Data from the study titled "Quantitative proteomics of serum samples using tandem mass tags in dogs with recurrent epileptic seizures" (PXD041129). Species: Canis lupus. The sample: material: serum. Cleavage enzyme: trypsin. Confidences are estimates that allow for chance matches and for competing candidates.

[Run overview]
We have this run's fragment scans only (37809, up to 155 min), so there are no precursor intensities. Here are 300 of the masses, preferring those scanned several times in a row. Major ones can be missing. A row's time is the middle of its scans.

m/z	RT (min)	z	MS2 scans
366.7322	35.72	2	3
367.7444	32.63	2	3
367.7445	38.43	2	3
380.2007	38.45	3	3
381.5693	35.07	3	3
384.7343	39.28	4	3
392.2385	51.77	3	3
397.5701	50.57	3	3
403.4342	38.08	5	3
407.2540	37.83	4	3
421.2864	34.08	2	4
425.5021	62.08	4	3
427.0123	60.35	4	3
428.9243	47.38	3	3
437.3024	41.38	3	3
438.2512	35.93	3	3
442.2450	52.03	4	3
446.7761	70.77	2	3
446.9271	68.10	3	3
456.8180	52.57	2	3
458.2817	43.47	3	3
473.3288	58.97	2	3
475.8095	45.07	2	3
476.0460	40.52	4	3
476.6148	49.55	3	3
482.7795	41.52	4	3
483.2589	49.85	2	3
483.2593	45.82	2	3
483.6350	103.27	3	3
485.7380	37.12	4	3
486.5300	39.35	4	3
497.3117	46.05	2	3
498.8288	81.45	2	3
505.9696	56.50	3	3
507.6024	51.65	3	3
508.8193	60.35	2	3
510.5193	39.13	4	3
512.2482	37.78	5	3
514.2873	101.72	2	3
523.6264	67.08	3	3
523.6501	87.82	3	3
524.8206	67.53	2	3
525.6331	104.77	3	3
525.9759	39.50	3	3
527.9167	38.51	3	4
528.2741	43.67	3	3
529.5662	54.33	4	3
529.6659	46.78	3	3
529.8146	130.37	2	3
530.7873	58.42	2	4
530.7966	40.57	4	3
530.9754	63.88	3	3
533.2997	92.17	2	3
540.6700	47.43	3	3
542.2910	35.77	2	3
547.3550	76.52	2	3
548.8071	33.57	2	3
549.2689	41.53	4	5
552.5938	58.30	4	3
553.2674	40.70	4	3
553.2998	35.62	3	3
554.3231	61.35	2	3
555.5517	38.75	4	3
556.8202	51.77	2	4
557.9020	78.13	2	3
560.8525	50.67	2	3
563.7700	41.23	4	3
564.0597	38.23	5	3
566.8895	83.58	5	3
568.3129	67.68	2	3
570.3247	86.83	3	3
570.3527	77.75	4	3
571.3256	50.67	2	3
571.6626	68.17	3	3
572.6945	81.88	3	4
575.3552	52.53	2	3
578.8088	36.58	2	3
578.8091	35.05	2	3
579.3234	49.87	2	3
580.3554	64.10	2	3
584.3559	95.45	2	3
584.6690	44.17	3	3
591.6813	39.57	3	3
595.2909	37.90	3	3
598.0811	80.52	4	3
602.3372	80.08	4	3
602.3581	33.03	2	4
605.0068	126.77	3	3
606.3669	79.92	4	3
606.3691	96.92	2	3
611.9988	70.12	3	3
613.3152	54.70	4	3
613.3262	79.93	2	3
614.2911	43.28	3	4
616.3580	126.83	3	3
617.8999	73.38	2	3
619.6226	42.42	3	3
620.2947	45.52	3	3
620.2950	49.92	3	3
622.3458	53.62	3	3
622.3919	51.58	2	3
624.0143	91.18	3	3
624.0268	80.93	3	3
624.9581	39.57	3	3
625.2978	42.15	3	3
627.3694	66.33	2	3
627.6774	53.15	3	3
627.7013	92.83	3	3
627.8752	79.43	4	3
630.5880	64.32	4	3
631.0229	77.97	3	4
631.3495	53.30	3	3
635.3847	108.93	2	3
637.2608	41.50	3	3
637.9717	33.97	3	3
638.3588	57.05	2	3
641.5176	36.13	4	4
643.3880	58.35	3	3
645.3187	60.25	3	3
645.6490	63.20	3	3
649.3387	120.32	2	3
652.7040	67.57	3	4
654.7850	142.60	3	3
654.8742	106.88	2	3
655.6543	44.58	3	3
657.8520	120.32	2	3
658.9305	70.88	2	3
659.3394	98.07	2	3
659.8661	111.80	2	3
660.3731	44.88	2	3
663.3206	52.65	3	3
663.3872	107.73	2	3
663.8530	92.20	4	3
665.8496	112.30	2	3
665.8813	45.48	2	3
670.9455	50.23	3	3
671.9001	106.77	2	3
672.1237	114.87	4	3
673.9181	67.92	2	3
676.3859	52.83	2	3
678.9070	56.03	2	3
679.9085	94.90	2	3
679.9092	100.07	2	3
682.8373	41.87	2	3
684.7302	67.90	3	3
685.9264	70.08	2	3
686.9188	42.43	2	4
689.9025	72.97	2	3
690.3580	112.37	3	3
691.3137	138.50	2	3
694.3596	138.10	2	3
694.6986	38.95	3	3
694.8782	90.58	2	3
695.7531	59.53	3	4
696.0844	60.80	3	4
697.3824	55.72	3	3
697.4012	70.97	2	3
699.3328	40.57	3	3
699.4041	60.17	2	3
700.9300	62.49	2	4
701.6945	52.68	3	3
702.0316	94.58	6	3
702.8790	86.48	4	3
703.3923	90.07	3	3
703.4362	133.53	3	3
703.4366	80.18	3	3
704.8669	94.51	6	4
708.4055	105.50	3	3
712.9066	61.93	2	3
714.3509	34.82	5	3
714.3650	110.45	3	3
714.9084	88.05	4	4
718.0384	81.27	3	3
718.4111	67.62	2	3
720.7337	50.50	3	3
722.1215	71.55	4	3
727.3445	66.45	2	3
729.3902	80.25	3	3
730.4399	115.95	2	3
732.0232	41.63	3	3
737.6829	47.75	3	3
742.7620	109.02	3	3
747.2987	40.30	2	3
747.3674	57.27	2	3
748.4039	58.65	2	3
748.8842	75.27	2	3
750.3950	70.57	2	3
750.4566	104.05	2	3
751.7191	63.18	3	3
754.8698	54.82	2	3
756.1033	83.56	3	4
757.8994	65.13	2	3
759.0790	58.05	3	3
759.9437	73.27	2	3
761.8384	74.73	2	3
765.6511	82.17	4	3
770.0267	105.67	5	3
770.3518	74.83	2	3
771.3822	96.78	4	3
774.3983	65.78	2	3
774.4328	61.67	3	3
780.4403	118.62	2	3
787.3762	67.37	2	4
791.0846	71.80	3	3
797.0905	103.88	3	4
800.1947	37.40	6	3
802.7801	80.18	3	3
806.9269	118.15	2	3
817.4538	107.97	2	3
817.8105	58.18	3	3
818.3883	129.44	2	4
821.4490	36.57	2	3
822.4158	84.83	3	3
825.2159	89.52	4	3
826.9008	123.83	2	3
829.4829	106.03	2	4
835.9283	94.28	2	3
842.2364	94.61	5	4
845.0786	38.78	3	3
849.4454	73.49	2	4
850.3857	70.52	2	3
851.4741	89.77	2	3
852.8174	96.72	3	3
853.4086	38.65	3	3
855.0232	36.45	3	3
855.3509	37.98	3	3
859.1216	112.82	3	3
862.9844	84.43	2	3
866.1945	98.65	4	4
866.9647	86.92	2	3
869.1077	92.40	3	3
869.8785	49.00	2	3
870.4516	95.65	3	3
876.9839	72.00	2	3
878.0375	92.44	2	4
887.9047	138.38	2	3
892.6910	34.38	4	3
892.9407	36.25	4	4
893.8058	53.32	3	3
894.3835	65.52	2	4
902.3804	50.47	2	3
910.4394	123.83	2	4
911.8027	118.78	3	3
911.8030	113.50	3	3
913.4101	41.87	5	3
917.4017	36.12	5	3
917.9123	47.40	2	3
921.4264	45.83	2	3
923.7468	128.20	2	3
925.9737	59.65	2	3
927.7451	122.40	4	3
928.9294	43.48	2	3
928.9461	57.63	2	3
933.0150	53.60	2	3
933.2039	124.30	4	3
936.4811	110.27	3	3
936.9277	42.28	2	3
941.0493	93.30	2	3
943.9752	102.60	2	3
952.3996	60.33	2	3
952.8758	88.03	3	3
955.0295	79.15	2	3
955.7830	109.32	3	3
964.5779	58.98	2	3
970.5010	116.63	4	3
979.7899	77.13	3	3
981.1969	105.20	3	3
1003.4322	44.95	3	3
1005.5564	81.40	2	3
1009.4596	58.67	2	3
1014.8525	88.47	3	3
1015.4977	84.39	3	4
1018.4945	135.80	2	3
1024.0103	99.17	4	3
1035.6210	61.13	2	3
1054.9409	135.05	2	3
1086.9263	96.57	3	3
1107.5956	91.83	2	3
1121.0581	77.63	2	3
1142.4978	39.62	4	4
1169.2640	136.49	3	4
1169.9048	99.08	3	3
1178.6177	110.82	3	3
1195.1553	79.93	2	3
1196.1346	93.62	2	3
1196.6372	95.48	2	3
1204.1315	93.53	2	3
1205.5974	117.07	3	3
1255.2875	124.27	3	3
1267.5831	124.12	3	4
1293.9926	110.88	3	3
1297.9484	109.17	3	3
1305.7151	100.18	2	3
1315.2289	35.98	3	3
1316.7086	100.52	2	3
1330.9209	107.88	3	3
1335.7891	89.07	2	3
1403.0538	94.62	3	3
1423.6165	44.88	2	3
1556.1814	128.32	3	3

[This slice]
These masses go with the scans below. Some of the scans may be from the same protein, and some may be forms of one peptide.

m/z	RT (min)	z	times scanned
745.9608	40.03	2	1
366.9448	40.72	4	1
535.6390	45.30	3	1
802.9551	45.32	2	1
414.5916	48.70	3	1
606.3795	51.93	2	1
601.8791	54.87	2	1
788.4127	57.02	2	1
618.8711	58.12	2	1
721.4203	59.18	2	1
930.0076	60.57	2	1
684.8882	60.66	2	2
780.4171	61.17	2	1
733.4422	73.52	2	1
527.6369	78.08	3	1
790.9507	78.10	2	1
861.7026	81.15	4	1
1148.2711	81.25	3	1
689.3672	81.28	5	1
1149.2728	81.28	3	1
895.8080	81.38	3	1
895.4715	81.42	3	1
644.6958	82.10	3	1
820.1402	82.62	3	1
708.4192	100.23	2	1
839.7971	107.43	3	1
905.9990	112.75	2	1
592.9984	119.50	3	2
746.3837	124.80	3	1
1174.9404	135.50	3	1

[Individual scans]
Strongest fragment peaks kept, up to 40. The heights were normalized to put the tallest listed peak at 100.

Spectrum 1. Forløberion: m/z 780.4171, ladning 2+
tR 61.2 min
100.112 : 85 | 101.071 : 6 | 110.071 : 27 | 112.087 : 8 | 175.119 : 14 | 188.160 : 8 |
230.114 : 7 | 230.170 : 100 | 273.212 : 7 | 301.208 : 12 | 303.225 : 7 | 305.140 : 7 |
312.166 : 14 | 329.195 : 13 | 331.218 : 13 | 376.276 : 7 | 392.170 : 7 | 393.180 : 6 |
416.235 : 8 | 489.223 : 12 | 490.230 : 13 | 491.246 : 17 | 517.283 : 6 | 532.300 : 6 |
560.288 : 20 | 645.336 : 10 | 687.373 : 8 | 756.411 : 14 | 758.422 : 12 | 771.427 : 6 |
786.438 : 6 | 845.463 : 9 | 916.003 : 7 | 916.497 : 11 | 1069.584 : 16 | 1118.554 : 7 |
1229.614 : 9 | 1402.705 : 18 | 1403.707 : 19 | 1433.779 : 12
First choice: (tmt)-TC(cam)PVVTC(cam)ALPGR (firm)
Source protein: C-type lectin domain-containing protein (LOC119868926, A0A8C0M782)
Peak labels: 112.087 Imm-R-NH3; 175.119 y1; 230.170 intact tag; 303.225 a1; 312.166 y3-NH3; 329.195 y3; 331.218 b1; 491.246 b2; 687.373 b4; 786.438 b5; 1069.584 y10; 1118.554 b8; 1229.614 y11

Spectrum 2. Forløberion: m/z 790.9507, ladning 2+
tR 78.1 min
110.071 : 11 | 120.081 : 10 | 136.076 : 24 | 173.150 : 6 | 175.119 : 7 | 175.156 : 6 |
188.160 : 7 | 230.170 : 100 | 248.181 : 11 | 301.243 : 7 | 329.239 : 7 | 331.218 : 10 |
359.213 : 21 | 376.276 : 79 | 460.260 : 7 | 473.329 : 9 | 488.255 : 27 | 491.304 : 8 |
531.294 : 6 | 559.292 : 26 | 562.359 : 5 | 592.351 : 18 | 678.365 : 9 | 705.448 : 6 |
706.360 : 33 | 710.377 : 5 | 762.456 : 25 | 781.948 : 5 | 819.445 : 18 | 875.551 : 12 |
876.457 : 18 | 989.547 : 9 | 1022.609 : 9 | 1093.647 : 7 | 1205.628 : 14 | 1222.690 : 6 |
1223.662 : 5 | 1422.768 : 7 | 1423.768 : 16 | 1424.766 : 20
First choice: (tmt)-EEAFLGITDK(tmt) (firm)
Source protein: C-type lectin domain-containing protein (LOC119868926, A0A8C0M782)
Peak labels: 120.081 Imm-F; 230.170 intact tag; 331.218 a1; 359.213 b1; 376.276 y1; 460.260 a2; 488.255 b2; 491.304 y2; 531.294 a3; 559.292 b3; 592.351 y3; 678.365 a4; 706.360 b4; 762.456 y5; 781.948 precursor-H2O++; 819.445 b5; 989.547 b7; 1022.609 y7; 1093.647 y8; 1205.628 b9; 1222.690 y9

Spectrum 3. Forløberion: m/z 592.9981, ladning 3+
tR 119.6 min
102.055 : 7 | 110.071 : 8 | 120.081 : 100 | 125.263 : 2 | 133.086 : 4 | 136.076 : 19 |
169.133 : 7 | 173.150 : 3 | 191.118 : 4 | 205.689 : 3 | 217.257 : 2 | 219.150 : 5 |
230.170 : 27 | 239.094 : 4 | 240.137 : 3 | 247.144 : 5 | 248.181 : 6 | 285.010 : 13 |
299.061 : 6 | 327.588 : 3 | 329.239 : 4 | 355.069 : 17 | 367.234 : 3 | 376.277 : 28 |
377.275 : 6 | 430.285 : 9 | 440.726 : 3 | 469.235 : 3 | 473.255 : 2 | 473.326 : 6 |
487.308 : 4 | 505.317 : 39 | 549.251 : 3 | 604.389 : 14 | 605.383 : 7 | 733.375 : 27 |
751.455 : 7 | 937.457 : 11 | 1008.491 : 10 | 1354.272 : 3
First choice: unidentified

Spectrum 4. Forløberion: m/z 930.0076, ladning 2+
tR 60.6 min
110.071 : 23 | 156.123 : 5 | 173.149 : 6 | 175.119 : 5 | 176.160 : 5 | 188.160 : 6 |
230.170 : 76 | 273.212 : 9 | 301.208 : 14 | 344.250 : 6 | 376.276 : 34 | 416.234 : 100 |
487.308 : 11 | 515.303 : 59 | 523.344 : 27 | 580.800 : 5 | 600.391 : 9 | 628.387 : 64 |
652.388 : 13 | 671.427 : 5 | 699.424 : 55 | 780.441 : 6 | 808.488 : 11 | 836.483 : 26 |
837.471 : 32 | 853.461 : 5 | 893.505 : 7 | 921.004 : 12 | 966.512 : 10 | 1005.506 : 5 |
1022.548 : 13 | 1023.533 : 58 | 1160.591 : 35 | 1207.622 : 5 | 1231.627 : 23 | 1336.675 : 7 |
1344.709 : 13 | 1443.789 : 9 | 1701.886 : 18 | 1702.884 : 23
First choice: (tmt)-ADVLAHGEGQEFK(tmt) (firm)
Source protein: Inter-alpha-trypsin inhibitor heavy chain H1 (ITIH1, A0A8I3Q1V1)
Peak labels: 110.071 Imm-H; 230.170 intact tag; 273.212 a1; 301.208 b1; 376.276 y1; 416.234 b2; 487.308 a3; 515.303 b3; 523.344 y2; 580.800 y8++; 600.391 a4; 628.387 b4; 652.388 y3; 671.427 a5; 699.424 b5; 780.441 y4; 808.488 a6; 836.483 b6; 837.471 y5; 893.505 b7; 921.004 precursor-H2O++; 966.512 y6; 1022.548 b8; 1023.533 y7; 1160.591 y8; 1207.622 b10; 1231.627 y9; 1336.675 b11; 1344.709 y10; 1443.789 y11

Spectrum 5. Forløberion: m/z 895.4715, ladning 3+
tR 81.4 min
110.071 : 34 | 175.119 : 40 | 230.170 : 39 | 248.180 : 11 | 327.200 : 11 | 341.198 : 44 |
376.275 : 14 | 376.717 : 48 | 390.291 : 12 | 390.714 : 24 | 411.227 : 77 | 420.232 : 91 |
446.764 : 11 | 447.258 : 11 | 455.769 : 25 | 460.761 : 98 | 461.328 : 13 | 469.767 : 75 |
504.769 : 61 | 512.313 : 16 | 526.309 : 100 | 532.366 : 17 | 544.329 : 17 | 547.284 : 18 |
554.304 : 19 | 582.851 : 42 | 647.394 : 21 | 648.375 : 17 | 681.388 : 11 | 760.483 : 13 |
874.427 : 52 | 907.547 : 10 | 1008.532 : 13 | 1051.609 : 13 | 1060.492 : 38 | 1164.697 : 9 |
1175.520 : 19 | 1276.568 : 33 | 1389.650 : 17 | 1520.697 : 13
First choice: (tmt)-LSNHASVLIMLTDGEPTEGVTDR (good)
Source protein: Inter-alpha-trypsin inhibitor heavy chain H1 (ITIH1, A0A8I3Q1V1)
Peak labels: 110.071 Imm-H; 175.119 y1; 230.170 intact tag; 341.198 b4++; 376.717 b5++; 411.227 b6-H2O++; 420.232 b6++; 460.761 b7-H2O++; 469.767 b7++; 526.309 b8++; 544.329 b3; 547.284 y5; 582.851 b9++; 648.375 b10++; 681.388 b4; 874.427 y8; 1051.609 b8; 1060.492 y10; 1164.697 b9; 1175.520 y11; 1276.568 y12; 1389.650 y13; 1520.697 y14

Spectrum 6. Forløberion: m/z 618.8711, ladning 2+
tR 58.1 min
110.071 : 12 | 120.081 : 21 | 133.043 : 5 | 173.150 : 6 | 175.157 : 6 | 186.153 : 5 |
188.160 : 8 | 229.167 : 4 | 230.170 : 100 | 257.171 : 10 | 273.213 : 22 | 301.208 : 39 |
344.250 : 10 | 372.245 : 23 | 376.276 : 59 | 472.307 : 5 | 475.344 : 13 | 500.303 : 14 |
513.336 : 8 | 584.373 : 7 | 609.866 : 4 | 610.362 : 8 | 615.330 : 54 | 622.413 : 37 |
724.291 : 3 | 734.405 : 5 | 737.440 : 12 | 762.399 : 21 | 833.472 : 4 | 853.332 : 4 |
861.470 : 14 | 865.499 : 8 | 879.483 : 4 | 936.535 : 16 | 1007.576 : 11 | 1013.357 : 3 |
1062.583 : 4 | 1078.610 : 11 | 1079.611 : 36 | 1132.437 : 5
First choice: (tmt)-AAQDFVK(tmt) (firm)
Source protein: Inter-alpha-trypsin inhibitor heavy chain H1 (ITIH1, A0A8I3Q1V1)
Peak labels: 120.081 Imm-F; 230.170 intact tag; 273.213 a1; 301.208 b1; 344.250 a2; 372.245 b2; 376.276 y1; 472.307 a3; 475.344 y2; 500.303 b3; 609.866 precursor-H2O++; 610.362 precursor-NH3++; 615.330 b4; 622.413 y3; 734.405 a5; 737.440 y4; 762.399 b5; 833.472 a6; 861.470 b6; 865.499 y5; 936.535 y6

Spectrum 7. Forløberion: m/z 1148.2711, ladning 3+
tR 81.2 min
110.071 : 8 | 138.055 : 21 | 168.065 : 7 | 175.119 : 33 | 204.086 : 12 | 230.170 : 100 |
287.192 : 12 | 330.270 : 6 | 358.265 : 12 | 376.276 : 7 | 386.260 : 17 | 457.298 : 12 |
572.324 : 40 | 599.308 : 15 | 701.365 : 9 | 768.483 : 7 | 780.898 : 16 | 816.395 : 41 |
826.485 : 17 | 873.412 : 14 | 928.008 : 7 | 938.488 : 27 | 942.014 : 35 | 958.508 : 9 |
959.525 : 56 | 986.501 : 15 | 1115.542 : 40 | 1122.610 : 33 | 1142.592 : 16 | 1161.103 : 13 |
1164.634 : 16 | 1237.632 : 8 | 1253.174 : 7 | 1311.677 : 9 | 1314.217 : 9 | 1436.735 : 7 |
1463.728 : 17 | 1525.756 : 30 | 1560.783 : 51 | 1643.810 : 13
First choice: (tmt)-GVADEDGLEPVVDK(tmt)PPEDALPLEMVGHR (firm)
Source protein: Inter-alpha-trypsin inhibitor heavy chain H1 (ITIH1, A0A8I3Q1V1)
Peak labels: 110.071 Imm-H; 175.119 y1; 230.170 intact tag; 287.192 b1; 358.265 a2; 386.260 b2; 457.298 b3; 572.324 b4; 599.308 y5; 701.365 b5; 768.483 internal PVVDK(tmt); 780.898 y14++; 816.395 b6; 873.412 b7; 938.488 y8; 942.014 b14++; 958.508 a8; 959.525 y15++; 986.501 b8; 1115.542 b9; 1122.610 y10; 1142.592 precursor-NH3+++; 1161.103 b18++; 1164.634 y19++; 1237.632 y11; 1314.217 y22++; 1463.728 y13; 1525.756 b13; 1560.783 y14

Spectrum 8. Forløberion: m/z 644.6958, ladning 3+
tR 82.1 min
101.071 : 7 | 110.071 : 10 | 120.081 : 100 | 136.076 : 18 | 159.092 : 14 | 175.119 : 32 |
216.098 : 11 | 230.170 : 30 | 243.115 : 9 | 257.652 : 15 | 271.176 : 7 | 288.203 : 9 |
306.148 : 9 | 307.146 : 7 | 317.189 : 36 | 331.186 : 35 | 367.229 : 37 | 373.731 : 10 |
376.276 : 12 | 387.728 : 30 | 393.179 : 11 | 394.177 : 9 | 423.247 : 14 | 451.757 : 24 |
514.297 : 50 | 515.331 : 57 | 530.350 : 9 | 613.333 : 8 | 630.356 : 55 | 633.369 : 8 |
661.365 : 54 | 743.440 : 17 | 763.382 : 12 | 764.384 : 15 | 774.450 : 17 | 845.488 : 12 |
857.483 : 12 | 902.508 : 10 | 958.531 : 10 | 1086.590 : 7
First choice: (tmt)-HFFLAGATNLN(deam)GGLLR via the M+1 peak (good)
Source protein: Inter-alpha-trypsin inhibitor heavy chain H1 (ITIH1, A0A8I3Q1V1)
Peak labels: 110.071 Imm-H; 120.081 Imm-F; 175.119 y1; 216.098 internal TN; 230.170 intact tag; 257.652 b2++; 271.176 y2-NH3; 288.203 y2; 331.186 b3++; 367.229 b1; 387.728 b4++; 423.247 b5++; 451.757 b6++; 514.297 b2; 515.331 y5; 613.333 y6-NH3; 630.356 y6; 633.369 a3; 661.365 b3; 743.440 y7; 774.450 b4; 845.488 b5; 857.483 y8; 902.508 b6; 958.531 y9; 1086.590 y11

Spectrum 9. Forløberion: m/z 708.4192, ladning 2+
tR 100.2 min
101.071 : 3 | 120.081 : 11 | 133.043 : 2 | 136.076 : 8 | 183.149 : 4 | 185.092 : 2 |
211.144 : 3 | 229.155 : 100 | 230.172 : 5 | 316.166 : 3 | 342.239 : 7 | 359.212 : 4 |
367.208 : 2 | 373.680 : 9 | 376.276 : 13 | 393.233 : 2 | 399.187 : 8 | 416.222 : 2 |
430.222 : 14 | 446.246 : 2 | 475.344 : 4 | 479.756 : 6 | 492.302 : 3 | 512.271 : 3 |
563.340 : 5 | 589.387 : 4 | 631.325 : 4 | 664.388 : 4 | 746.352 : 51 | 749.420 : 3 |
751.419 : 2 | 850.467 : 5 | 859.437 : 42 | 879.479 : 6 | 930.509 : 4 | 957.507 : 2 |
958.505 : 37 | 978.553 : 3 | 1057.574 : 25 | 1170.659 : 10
First choice: none found

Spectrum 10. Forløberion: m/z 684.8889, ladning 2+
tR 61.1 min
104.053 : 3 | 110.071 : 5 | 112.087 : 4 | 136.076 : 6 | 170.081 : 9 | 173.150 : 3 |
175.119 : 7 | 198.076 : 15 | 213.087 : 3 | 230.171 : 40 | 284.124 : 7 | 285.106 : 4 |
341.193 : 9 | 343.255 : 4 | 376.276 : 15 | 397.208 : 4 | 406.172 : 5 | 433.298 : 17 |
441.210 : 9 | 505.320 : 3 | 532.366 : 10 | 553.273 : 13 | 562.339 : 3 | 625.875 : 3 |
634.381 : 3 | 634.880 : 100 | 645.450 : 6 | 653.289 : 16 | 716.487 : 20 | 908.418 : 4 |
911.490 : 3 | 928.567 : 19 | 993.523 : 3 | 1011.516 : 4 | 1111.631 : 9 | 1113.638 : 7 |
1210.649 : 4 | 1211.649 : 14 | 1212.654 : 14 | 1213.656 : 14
First choice: (tmt)-LYVSN(deam)GEK(tmt) (speculative)
Source protein: C-type lectin domain-containing protein (LOC119868926, A0A8C0M782), if the peptide is right
Peak labels: 136.076 Imm-Y; 230.171 intact tag; 343.255 b1; 376.276 y1; 505.320 y2; 562.339 y3

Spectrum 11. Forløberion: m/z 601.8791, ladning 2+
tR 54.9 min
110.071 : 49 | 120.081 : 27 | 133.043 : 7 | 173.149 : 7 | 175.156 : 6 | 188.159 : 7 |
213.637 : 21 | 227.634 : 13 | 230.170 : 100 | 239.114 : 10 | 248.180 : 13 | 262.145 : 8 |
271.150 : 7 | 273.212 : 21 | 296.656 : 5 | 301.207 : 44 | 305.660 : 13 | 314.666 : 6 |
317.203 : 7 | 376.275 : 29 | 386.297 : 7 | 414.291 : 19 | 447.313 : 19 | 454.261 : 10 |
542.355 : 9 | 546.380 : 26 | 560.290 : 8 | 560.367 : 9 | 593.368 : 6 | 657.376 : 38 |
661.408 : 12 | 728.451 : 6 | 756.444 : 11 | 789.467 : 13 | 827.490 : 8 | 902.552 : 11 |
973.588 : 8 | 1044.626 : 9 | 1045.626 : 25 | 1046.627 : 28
First choice: (tmt)-AIQDVAK(tmt) (firm)
Source protein: C-type lectin domain-containing protein (LOC119868926, A0A8C0M782)
Peak labels: 230.170 intact tag; 273.212 a1; 301.207 b1; 376.275 y1; 386.297 a2; 414.291 b2; 447.313 y2; 542.355 b3; 546.380 y3; 593.368 precursor-NH3++; 657.376 b4; 661.408 y4; 728.451 a5; 756.444 b5; 789.467 y5; 827.490 b6; 902.552 y6

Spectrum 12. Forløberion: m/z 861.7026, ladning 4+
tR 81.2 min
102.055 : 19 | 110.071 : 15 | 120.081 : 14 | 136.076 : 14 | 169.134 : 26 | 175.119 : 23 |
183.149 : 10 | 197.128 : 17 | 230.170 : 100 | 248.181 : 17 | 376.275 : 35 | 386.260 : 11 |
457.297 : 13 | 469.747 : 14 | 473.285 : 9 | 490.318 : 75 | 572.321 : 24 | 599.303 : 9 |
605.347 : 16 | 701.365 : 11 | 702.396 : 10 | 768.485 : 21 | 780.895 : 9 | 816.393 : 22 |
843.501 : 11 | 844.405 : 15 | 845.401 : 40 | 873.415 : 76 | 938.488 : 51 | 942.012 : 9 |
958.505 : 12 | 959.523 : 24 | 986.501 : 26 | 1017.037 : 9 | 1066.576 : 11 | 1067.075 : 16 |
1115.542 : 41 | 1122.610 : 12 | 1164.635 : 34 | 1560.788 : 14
First choice: (tmt)-GVADEDGLEPVVDK(tmt)PPEDALPLEMVGHR via the M+1 peak (firm)
Source protein: Inter-alpha-trypsin inhibitor heavy chain H1 (ITIH1, A0A8I3Q1V1)
Peak labels: 102.055 Imm-E; 110.071 Imm-H; 169.134 internal PV-CO; 175.119 y1; 197.128 internal PV; 230.170 intact tag; 386.260 b2; 457.297 b3; 469.747 y8++; 572.321 b4; 599.303 y5; 701.365 b5; 768.485 internal PVVDK(tmt); 780.895 y14++; 816.393 b6; 873.415 b7; 938.488 y8; 942.012 b14++; 958.505 a8; 959.523 y15++; 986.501 b8; 1017.037 y16++; 1066.576 y17++; 1067.075 y17++ iso1; 1115.542 b9; 1122.610 y10; 1164.635 y19++; 1560.788 y14

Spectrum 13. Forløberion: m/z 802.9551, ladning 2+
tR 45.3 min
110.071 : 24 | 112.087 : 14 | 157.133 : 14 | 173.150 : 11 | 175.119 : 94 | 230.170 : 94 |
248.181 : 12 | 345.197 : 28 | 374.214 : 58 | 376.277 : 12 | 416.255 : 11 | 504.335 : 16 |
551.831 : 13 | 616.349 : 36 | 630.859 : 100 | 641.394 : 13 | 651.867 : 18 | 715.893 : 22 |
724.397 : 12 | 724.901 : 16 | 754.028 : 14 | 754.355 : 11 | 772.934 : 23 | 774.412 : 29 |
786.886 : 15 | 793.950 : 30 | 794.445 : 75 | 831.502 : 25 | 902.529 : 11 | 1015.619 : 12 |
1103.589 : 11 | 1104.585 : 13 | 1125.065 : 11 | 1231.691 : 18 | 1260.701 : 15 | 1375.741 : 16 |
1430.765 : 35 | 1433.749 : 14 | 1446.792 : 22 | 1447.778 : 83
First choice: (tmt)-DK(tmt)EALSEAQR (firm)
Source protein: C-type lectin domain-containing protein (LOC119868926, A0A8C0M782)
Peak labels: 112.087 Imm-R-NH3; 175.119 y1; 230.170 intact tag; 345.197 b1; 374.214 y3; 551.831 b6++; 616.349 b7++; 630.859 y9++; 651.867 b8++; 715.893 b9++; 774.412 y7; 793.950 precursor-H2O++; 794.445 precursor-NH3++; 831.502 b3; 902.529 b4; 1015.619 b5; 1231.691 b7; 1260.701 y9

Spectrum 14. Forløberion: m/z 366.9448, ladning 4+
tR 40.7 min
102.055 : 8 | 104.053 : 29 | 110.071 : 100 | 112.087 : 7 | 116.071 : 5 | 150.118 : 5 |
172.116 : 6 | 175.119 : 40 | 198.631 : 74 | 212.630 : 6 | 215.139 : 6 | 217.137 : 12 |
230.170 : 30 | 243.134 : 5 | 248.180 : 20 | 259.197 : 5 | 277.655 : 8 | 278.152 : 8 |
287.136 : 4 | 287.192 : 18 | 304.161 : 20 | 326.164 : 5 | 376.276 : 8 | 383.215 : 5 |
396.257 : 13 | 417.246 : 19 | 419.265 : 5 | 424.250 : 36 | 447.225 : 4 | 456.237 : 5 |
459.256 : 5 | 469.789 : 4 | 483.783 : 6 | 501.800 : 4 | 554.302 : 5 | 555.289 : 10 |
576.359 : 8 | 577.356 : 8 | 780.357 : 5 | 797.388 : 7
First choice: (tmt)-GHMLENHIER (firm)
Source protein: Inter-alpha-trypsin inhibitor heavy chain H1 (ITIH1, A0A8I3Q1V1)
Peak labels: 102.055 Imm-E; 104.053 Imm-M; 110.071 Imm-H; 112.087 Imm-R-NH3; 175.119 y1; 212.630 b2++; 215.139 internal LE-CO; 230.170 intact tag; 243.134 internal LE; 259.197 a1; 277.655 y4++; 278.152 b3++; 287.136 y2-NH3; 287.192 b1; 304.161 y2; 326.164 y5-NH3++; 396.257 a2; 417.246 y3; 424.250 b2; 447.225 b6-H2O++; 456.237 b6++; 554.302 y4; 555.289 b3; 780.357 y6-NH3; 797.388 y6

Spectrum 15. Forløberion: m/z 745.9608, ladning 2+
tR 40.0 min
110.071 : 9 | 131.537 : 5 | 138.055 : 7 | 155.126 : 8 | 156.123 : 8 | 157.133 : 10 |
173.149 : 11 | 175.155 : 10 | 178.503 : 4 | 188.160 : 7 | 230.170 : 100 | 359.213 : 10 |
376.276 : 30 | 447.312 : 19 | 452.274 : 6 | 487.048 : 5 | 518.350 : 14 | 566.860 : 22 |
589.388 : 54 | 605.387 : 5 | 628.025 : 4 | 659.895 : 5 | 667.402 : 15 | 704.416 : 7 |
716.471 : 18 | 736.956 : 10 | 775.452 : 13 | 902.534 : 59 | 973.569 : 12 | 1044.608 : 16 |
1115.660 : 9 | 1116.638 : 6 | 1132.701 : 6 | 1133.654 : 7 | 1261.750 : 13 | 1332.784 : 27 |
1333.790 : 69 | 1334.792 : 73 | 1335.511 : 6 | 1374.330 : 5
First choice: (tmt)-EK(tmt)ADAAAK(tmt) (firm)
Source protein: Inter-alpha-trypsin inhibitor heavy chain H1 (ITIH1, A0A8I3Q1V1)
Peak labels: 230.170 intact tag; 359.213 b1; 376.276 y1; 447.312 y2; 518.350 y3; 566.860 y7++; 589.388 y4; 704.416 y5; 716.471 b2; 736.956 precursor-H2O++; 775.452 y6; 902.534 b4; 973.569 b5; 1044.608 b6; 1132.701 y7

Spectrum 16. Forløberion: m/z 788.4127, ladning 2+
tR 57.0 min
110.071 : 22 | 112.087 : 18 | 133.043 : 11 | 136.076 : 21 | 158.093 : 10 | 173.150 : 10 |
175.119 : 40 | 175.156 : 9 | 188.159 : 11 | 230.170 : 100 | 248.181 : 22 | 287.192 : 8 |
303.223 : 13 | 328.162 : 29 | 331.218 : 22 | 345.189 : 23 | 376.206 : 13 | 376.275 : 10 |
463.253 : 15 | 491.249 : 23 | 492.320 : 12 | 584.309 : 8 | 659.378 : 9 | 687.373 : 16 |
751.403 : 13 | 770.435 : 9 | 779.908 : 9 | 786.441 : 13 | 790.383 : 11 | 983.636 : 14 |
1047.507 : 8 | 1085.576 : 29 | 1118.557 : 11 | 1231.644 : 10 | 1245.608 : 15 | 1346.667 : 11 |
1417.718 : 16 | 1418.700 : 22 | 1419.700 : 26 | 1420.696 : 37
Compared with scan 1, this peptide measures about 15.99 Da heavier. Recurring here: that scan's b1, b2, b4, b5, b8 and y1. Moved by the same mass: that scan's y3 to 345.189, y10 to 1085.576, y11 to 1245.608.
First choice: (tmt)-TC(cam)PVVTC(cam)ALP(ox)GR (fair)
Source protein: C-type lectin domain-containing protein (LOC119868926, A0A8C0M782), if the peptide is right
Peak labels: 112.087 Imm-R-NH3; 133.043 Imm-C(cam); 158.093 y1-NH3; 175.119 y1; 230.170 intact tag; 303.223 a1; 328.162 y3-NH3; 331.218 b1; 345.189 y3; 463.253 a2; 491.249 b2; 659.378 a4; 687.373 b4; 779.908 precursor-NH3++; 786.441 b5; 790.383 y7; 1047.507 b7; 1085.576 y10; 1118.557 b8; 1231.644 b9; 1245.608 y11

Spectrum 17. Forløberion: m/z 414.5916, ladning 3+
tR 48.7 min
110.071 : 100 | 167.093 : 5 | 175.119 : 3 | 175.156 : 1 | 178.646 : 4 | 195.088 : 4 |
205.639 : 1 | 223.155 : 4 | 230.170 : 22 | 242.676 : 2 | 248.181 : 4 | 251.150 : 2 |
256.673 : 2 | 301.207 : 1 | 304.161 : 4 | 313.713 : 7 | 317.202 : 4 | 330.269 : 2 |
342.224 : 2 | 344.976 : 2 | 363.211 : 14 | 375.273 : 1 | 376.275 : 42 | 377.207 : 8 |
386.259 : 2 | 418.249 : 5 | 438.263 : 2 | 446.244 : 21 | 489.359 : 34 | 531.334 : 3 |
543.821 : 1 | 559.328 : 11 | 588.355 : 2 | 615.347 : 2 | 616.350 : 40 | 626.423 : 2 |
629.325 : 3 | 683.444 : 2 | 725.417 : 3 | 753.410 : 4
First choice: (tmt)-SELGHIK(tmt) (firm)
Source protein: C-type lectin domain-containing protein (LOC119868926, A0A8C0M782)
Peak labels: 110.071 Imm-H; 167.093 internal GH-CO; 195.088 internal GH; 223.155 internal HI-CO; 230.170 intact tag; 251.150 internal HI; 313.713 y3++; 317.202 b1; 342.224 y4++; 376.275 y1; 377.207 b5++; 418.249 a2; 446.244 b2; 489.359 y2; 531.334 a3; 559.328 b3; 588.355 a4; 616.350 b4; 626.423 y3; 683.444 y4; 725.417 a5; 753.410 b5

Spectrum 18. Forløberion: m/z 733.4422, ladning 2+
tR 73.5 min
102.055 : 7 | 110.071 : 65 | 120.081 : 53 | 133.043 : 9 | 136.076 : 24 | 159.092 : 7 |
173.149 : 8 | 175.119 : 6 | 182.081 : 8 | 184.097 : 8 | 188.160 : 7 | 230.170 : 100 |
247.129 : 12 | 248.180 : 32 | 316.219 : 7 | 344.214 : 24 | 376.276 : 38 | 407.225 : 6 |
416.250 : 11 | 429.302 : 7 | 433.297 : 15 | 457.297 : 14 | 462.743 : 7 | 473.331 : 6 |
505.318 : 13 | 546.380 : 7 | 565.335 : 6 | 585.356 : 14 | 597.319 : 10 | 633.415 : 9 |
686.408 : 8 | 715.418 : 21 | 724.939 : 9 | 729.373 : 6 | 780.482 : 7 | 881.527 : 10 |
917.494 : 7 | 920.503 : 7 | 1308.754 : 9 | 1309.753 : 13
First choice: (tmt)-NLQTFSLGK(tmt) (firm)
Source protein: C-type lectin domain-containing protein (LOC119868926, A0A8C0M782)
Peak labels: 120.081 Imm-F; 230.170 intact tag; 316.219 a1; 344.214 b1; 376.276 y1; 429.302 a2; 433.297 y2; 457.297 b2; 546.380 y3; 585.356 b3; 633.415 y4; 686.408 b4; 780.482 y5; 881.527 y6; 920.503 b6

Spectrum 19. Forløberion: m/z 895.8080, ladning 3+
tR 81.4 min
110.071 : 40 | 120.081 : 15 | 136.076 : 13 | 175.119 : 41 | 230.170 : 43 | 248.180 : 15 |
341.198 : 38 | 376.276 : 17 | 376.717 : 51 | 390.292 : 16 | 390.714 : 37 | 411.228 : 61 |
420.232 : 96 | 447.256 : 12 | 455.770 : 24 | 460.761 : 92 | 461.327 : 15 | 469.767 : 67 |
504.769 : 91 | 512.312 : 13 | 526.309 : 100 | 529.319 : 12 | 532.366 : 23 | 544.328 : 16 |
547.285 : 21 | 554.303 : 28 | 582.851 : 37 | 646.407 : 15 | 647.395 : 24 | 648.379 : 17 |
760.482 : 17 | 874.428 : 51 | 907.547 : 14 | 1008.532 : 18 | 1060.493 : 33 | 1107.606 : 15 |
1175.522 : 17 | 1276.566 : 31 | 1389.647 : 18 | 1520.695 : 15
First choice: (tmt)-LSNHASVLIMLTDGEPTEGVTDR via the M+1 peak (good)
Source protein: Inter-alpha-trypsin inhibitor heavy chain H1 (ITIH1, A0A8I3Q1V1)
Peak labels: 110.071 Imm-H; 175.119 y1; 230.170 intact tag; 341.198 b4++; 376.717 b5++; 411.228 b6-H2O++; 420.232 b6++; 460.761 b7-H2O++; 469.767 b7++; 526.309 b8++; 544.328 b3; 547.285 y5; 582.851 b9++; 874.428 y8; 1060.493 y10; 1175.522 y11; 1276.566 y12; 1389.647 y13; 1520.695 y14

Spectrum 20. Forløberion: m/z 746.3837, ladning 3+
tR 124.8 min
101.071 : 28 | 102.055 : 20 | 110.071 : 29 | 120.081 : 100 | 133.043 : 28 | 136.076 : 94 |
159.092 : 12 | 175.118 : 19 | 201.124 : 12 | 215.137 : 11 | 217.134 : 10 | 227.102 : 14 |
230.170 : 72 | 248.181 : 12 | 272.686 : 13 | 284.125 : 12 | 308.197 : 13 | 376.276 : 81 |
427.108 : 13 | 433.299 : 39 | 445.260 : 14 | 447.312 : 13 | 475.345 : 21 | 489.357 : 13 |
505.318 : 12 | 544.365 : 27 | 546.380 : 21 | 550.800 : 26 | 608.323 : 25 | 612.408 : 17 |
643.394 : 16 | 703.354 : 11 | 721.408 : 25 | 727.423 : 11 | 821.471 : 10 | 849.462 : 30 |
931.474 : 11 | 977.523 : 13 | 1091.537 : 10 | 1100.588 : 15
First choice: unassigned

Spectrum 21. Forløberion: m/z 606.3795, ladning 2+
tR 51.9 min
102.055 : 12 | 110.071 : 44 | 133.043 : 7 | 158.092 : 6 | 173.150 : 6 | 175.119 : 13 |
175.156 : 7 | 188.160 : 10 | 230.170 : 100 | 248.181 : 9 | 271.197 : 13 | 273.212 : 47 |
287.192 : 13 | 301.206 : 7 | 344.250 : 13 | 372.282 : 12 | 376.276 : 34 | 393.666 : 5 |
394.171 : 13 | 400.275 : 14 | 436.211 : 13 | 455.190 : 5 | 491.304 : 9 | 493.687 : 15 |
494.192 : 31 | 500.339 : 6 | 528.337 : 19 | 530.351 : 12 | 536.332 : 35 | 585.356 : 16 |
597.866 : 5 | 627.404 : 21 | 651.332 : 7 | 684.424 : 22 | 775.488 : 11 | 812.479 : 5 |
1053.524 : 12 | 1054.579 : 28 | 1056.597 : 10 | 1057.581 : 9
First choice: (tmt)-GLQGPPGK(tmt) (firm)
Source protein: C-type lectin domain-containing protein (LOC119868926, A0A8C0M782)
Peak labels: 230.170 intact tag; 287.192 b1; 372.282 a2; 376.276 y1; 400.275 b2; 500.339 a3; 528.337 b3; 530.351 y3; 585.356 b4; 597.866 precursor-NH3++; 627.404 y4; 684.424 y5; 812.479 y6

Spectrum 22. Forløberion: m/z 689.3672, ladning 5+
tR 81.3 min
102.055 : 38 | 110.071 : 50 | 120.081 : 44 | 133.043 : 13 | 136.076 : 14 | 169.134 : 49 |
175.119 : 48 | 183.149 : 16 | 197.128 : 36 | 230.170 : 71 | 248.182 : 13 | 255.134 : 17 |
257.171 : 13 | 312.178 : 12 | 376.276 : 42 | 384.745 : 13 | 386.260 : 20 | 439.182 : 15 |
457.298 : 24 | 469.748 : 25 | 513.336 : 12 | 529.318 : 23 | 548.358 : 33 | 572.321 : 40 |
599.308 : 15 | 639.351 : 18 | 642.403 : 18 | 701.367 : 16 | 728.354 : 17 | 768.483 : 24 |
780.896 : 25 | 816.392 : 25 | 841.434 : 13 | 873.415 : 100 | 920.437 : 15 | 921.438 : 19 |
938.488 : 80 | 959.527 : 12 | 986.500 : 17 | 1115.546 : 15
The same neutral mass as scan 7, in a different charge state and at about the same time. Shared peaks include scan 7's b7, b8, b9, y1, y5, y8, y14++ and y15++.
First choice: (tmt)-GVADEDGLEPVVDK(tmt)PPEDALPLEMVGHR (firm)
Source protein: Inter-alpha-trypsin inhibitor heavy chain H1 (ITIH1, A0A8I3Q1V1)
Peak labels: 102.055 Imm-E; 110.071 Imm-H; 169.134 internal PV-CO; 175.119 y1; 197.128 internal PV; 230.170 intact tag; 312.178 y2; 386.260 b2; 439.182 internal PPED; 457.298 b3; 469.748 y8++; 572.321 b4; 599.308 y5; 701.367 b5; 728.354 y6; 768.483 internal PVVDK(tmt); 780.896 y14++; 816.392 b6; 841.434 y7; 873.415 b7; 938.488 y8; 959.527 y15++; 986.500 b8; 1115.546 b9

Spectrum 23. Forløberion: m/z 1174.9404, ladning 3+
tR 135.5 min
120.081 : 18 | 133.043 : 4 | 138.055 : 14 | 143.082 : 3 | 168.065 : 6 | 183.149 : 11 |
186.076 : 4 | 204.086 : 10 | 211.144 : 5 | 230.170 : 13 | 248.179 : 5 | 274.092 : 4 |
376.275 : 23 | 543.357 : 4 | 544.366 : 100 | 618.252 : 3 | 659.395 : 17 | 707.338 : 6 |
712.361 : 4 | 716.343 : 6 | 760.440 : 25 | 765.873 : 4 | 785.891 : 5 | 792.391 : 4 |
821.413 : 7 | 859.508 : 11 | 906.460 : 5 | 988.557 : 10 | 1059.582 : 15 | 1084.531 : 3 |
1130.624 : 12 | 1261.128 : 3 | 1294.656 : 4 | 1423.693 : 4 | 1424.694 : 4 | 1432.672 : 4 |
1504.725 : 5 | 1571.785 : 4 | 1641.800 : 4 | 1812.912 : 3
First choice: no confident match

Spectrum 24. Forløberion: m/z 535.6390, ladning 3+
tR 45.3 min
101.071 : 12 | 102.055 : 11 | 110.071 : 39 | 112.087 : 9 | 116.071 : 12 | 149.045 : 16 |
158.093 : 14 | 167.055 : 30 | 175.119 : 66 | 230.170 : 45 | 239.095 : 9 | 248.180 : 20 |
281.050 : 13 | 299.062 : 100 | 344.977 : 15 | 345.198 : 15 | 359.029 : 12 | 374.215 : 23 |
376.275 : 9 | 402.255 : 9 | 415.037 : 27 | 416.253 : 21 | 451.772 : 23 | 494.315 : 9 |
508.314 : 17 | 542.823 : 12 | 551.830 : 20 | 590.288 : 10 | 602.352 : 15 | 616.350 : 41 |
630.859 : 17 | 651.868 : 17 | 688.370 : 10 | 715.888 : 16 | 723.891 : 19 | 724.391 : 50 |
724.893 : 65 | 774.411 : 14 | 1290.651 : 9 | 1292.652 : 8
Same neutral mass as scan 13, in a different charge state and at about the same time. Shared peaks include that scan's b1, b6++, b7++, b8++, y1, y3, y7 and y9++.
First choice: (tmt)-DK(tmt)EALSEAQR (firm)
Source protein: C-type lectin domain-containing protein (LOC119868926, A0A8C0M782)
Peak labels: 101.071 Imm-Q; 102.055 Imm-E; 112.087 Imm-R-NH3; 158.093 y1-NH3; 175.119 y1; 230.170 intact tag; 345.198 b1; 374.215 y3; 416.253 b3++; 451.772 b4++; 508.314 b5++; 542.823 b6-H2O++; 551.830 b6++; 590.288 y5; 616.350 b7++; 630.859 y9++; 651.868 b8++; 774.411 y7

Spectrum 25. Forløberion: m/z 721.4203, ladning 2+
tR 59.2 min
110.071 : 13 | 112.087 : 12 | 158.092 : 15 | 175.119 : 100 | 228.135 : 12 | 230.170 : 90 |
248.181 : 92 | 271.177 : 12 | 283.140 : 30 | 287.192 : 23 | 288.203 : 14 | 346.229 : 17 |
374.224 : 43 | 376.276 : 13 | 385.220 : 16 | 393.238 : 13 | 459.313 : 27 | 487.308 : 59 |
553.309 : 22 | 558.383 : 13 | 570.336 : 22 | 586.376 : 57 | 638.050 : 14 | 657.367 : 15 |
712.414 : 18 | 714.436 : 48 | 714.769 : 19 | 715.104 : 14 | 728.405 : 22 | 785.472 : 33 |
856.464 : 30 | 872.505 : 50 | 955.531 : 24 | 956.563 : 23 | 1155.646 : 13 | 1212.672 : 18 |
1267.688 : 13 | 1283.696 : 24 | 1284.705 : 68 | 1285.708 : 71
First choice: (tmt)-GSLVQASPANLR (firm)
Source protein: Inter-alpha-trypsin inhibitor heavy chain H1 (ITIH1, A0A8I3Q1V1)
Peak labels: 112.087 Imm-R-NH3; 158.092 y1-NH3; 175.119 y1; 228.135 internal VQ; 230.170 intact tag; 271.177 y2-NH3; 283.140 internal PAN; 287.192 b1; 288.203 y2; 346.229 a2; 374.224 b2; 385.220 y3-NH3; 459.313 a3; 487.308 b3; 553.309 y5-NH3; 558.383 a4; 570.336 y5; 586.376 b4; 657.367 y6; 712.414 precursor-H2O++; 714.436 b5; 728.405 y7; 785.472 b6; 856.464 y8; 872.505 b7; 955.531 y9; 1155.646 y11

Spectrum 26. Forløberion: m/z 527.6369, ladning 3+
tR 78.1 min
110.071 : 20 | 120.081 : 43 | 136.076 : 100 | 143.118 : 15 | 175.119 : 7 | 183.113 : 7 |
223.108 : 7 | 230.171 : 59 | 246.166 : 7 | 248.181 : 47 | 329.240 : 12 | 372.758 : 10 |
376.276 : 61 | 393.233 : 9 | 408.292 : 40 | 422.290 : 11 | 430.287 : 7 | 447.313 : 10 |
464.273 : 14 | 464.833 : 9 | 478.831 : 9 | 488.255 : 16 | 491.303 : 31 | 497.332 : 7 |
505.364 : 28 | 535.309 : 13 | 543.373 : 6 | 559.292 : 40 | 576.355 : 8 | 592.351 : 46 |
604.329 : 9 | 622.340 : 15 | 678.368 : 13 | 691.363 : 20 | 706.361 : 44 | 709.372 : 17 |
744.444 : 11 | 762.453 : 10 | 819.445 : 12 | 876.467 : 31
Same neutral mass as scan 2, in a different charge state and at about the same time. Shared peaks include that scan's b2, b3, b4, b5, y1, y2, y3 and y5.
First choice: (tmt)-EEAFLGITDK(tmt) (firm)
Source protein: C-type lectin domain-containing protein (LOC119868926, A0A8C0M782)
Peak labels: 120.081 Imm-F; 230.171 intact tag; 376.276 y1; 488.255 b2; 491.303 y2; 559.292 b3; 592.351 y3; 678.368 a4; 706.361 b4; 744.444 y5-H2O; 762.453 y5; 819.445 b5; 876.467 b6

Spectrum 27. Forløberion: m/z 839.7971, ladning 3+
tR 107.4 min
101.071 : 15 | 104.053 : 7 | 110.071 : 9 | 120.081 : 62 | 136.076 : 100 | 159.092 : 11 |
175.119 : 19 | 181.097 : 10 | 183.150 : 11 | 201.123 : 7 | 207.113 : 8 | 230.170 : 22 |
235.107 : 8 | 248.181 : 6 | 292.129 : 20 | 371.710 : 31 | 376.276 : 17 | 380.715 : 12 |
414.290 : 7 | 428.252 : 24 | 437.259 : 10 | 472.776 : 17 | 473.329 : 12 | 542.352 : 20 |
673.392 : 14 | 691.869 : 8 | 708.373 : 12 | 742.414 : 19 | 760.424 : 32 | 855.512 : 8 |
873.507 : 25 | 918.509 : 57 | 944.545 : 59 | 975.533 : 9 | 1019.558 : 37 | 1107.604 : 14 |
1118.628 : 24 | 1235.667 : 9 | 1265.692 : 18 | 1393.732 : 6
First choice: (tmt)-ALQMSLAYQFVTP(ox)LTSMTIR via the M+1 peak (tentative); (tmt)-ALQMSLAYQFVTPLTSM(ox)TIR via the M+1 peak (speculative)
Positional isomers that this scan does not fully resolve.
Source protein: Inter-alpha-trypsin inhibitor heavy chain H1 (ITIH1, A0A8I3Q1V1)
Peak labels (best match): 101.071 Imm-Q; 104.053 Imm-M; 120.081 Imm-F; 136.076 Imm-Y; 175.119 y1; 201.123 internal SL; 207.113 internal AY-CO; 230.170 intact tag; 235.107 internal AY; 292.129 internal YQ; 414.290 b2; 542.352 b3; 673.392 b4; 708.373 y6; 742.414 b5-H2O; 760.424 b5; 873.507 b6; 944.545 b7; 1107.604 b8; 1235.667 b9

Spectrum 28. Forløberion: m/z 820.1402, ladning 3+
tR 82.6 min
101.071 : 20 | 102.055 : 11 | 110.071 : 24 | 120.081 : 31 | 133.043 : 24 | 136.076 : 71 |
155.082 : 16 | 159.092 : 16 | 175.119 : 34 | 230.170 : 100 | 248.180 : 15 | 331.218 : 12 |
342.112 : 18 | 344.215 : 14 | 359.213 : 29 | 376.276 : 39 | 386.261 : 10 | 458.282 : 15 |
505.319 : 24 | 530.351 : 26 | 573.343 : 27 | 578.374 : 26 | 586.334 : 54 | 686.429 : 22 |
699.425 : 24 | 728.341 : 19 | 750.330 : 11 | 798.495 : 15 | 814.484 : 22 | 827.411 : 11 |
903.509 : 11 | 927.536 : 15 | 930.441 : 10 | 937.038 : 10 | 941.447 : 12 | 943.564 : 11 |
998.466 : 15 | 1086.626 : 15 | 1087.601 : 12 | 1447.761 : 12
First choice: (tmt)-EVQLVEFGGDLVK(tmt)PGGSLR (fair)
Peak labels: 101.071 Imm-Q; 102.055 Imm-E; 120.081 Imm-F; 175.119 y1; 230.170 intact tag; 331.218 a1; 359.213 b1; 458.282 b2; 578.374 y9++; 699.425 b4; 798.495 b5; 927.536 b6; 937.038 b13++

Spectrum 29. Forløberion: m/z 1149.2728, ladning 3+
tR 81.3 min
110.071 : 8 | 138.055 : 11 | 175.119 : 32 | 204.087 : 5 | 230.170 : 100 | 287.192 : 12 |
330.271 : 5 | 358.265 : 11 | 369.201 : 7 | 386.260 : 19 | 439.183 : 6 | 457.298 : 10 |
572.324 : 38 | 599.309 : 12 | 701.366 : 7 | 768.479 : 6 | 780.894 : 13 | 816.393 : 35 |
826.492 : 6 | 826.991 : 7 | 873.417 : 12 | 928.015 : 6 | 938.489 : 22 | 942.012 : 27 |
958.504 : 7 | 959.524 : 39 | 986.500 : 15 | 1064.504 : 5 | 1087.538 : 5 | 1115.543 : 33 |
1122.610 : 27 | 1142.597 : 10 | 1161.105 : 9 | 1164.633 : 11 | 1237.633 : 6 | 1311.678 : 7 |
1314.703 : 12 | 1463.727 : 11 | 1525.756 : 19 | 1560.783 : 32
First choice: (tmt)-GVADEDGLEPVVDK(tmt)PPEDALPLEMVGHR via the M+3 peak (firm)
Source protein: Inter-alpha-trypsin inhibitor heavy chain H1 (ITIH1, A0A8I3Q1V1)
Peak labels: 110.071 Imm-H; 175.119 y1; 230.170 intact tag; 287.192 b1; 358.265 a2; 369.201 y3; 386.260 b2; 439.183 internal PPED; 457.298 b3; 572.324 b4; 599.309 y5; 701.366 b5; 768.479 internal PVVDK(tmt); 780.894 y14++; 816.393 b6; 873.417 b7; 938.489 y8; 942.012 b14++; 958.504 a8; 959.524 y15++; 986.500 b8; 1115.543 b9; 1122.610 y10; 1142.597 precursor-NH3+++; 1161.105 b18++; 1164.633 y19++; 1237.633 y11; 1463.727 y13; 1525.756 b13; 1560.783 y14

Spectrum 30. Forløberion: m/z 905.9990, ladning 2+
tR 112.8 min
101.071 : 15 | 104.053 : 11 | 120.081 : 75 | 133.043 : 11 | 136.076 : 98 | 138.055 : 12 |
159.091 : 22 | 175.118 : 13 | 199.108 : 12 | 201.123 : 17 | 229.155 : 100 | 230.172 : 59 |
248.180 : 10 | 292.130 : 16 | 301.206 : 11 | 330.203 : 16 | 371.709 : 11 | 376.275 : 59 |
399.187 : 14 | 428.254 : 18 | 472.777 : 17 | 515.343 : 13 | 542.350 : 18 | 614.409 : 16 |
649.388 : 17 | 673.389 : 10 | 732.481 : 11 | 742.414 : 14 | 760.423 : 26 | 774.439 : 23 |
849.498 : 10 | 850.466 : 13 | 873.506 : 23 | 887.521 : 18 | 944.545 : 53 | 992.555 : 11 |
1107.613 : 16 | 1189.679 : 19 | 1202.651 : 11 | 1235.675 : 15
First choice: (tmt)-ALQMSLAYQFVTPL (firm)
Source protein: Inter-alpha-trypsin inhibitor heavy chain H1 (ITIH1, A0A8I3Q1V1)
Peak labels: 101.071 Imm-Q; 104.053 Imm-M; 120.081 Imm-F; 136.076 Imm-Y; 199.108 internal TP; 201.123 internal SL; 229.155 y2; 230.172 intact tag; 292.130 internal YQ; 301.206 b1; 330.203 y3; 542.350 b3; 673.389 b4; 742.414 b5-H2O; 760.423 b5; 873.506 b6; 944.545 b7; 1107.613 b8; 1235.675 b9

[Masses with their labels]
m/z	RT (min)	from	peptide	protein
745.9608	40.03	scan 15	(tmt)-EK(tmt)ADAAAK(tmt)	ITIH1
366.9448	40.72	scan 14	(tmt)-GHMLENHIER	ITIH1
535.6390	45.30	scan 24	(tmt)-DK(tmt)EALSEAQR	C-type lectin domain-containing protein (A0A8C0M782)
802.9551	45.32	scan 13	(tmt)-DK(tmt)EALSEAQR	C-type lectin domain-containing protein (A0A8C0M782)
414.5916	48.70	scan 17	(tmt)-SELGHIK(tmt)	C-type lectin domain-containing protein (A0A8C0M782)
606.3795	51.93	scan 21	(tmt)-GLQGPPGK(tmt)	C-type lectin domain-containing protein (A0A8C0M782)
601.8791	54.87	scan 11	(tmt)-AIQDVAK(tmt)	C-type lectin domain-containing protein (A0A8C0M782)
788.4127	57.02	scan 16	(tmt)-TC(cam)PVVTC(cam)ALP(ox)GR (uncertain)	C-type lectin domain-containing protein (A0A8C0M782), if the peptide is right
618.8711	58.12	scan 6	(tmt)-AAQDFVK(tmt)	ITIH1
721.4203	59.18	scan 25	(tmt)-GSLVQASPANLR	ITIH1
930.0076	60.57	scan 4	(tmt)-ADVLAHGEGQEFK(tmt)	ITIH1
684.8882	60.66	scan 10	(tmt)-LYVSN(deam)GEK(tmt) (only a guess)	C-type lectin domain-containing protein (A0A8C0M782), if the peptide is right
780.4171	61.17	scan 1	(tmt)-TC(cam)PVVTC(cam)ALPGR	C-type lectin domain-containing protein (A0A8C0M782)
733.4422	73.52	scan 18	(tmt)-NLQTFSLGK(tmt)	C-type lectin domain-containing protein (A0A8C0M782)
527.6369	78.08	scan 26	(tmt)-EEAFLGITDK(tmt)	C-type lectin domain-containing protein (A0A8C0M782)
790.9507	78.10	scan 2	(tmt)-EEAFLGITDK(tmt)	C-type lectin domain-containing protein (A0A8C0M782)
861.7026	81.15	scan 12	(tmt)-GVADEDGLEPVVDK(tmt)PPEDALPLEMVGHR via the M+1 peak	ITIH1
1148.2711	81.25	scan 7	(tmt)-GVADEDGLEPVVDK(tmt)PPEDALPLEMVGHR	ITIH1
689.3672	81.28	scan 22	(tmt)-GVADEDGLEPVVDK(tmt)PPEDALPLEMVGHR	ITIH1
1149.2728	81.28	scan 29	(tmt)-GVADEDGLEPVVDK(tmt)PPEDALPLEMVGHR via the M+3 peak	ITIH1
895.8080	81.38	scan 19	(tmt)-LSNHASVLIMLTDGEPTEGVTDR via the M+1 peak	ITIH1
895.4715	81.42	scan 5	(tmt)-LSNHASVLIMLTDGEPTEGVTDR	ITIH1
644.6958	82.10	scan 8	(tmt)-HFFLAGATNLN(deam)GGLLR via the M+1 peak	ITIH1
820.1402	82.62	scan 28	(tmt)-EVQLVEFGGDLVK(tmt)PGGSLR (uncertain)	-
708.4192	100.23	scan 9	unknown	-
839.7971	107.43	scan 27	(tmt)-ALQMSLAYQFVTP(ox)LTSMTIR via the M+1 peak (site uncertain)	ITIH1
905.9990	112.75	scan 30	(tmt)-ALQMSLAYQFVTPL	ITIH1
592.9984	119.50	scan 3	unknown	-
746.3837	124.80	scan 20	unknown	-
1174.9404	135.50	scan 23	unknown	-

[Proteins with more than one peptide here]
- Scans 1, 2, 11, 13, 17, 18, 21, 24 and 26: 7 peptides of C-type lectin domain-containing protein (LOC119868926, A0A8C0M782). These scans cover residues 55-76, 95-102, 146-161 and 202-218 of its 277 residues. Scans 10 and 16 may belong here too.
- Scans 4, 5, 6, 7, 8, 12, 14, 15, 19, 22, 25, 27, 29 and 30: 10 peptides of Inter-alpha-trypsin inhibitor heavy chain H1 (ITIH1, A0A8I3Q1V1). These scans cover residues 341-375, 390-412, 524-536, 554-563 and 584-639 of its 910 residues.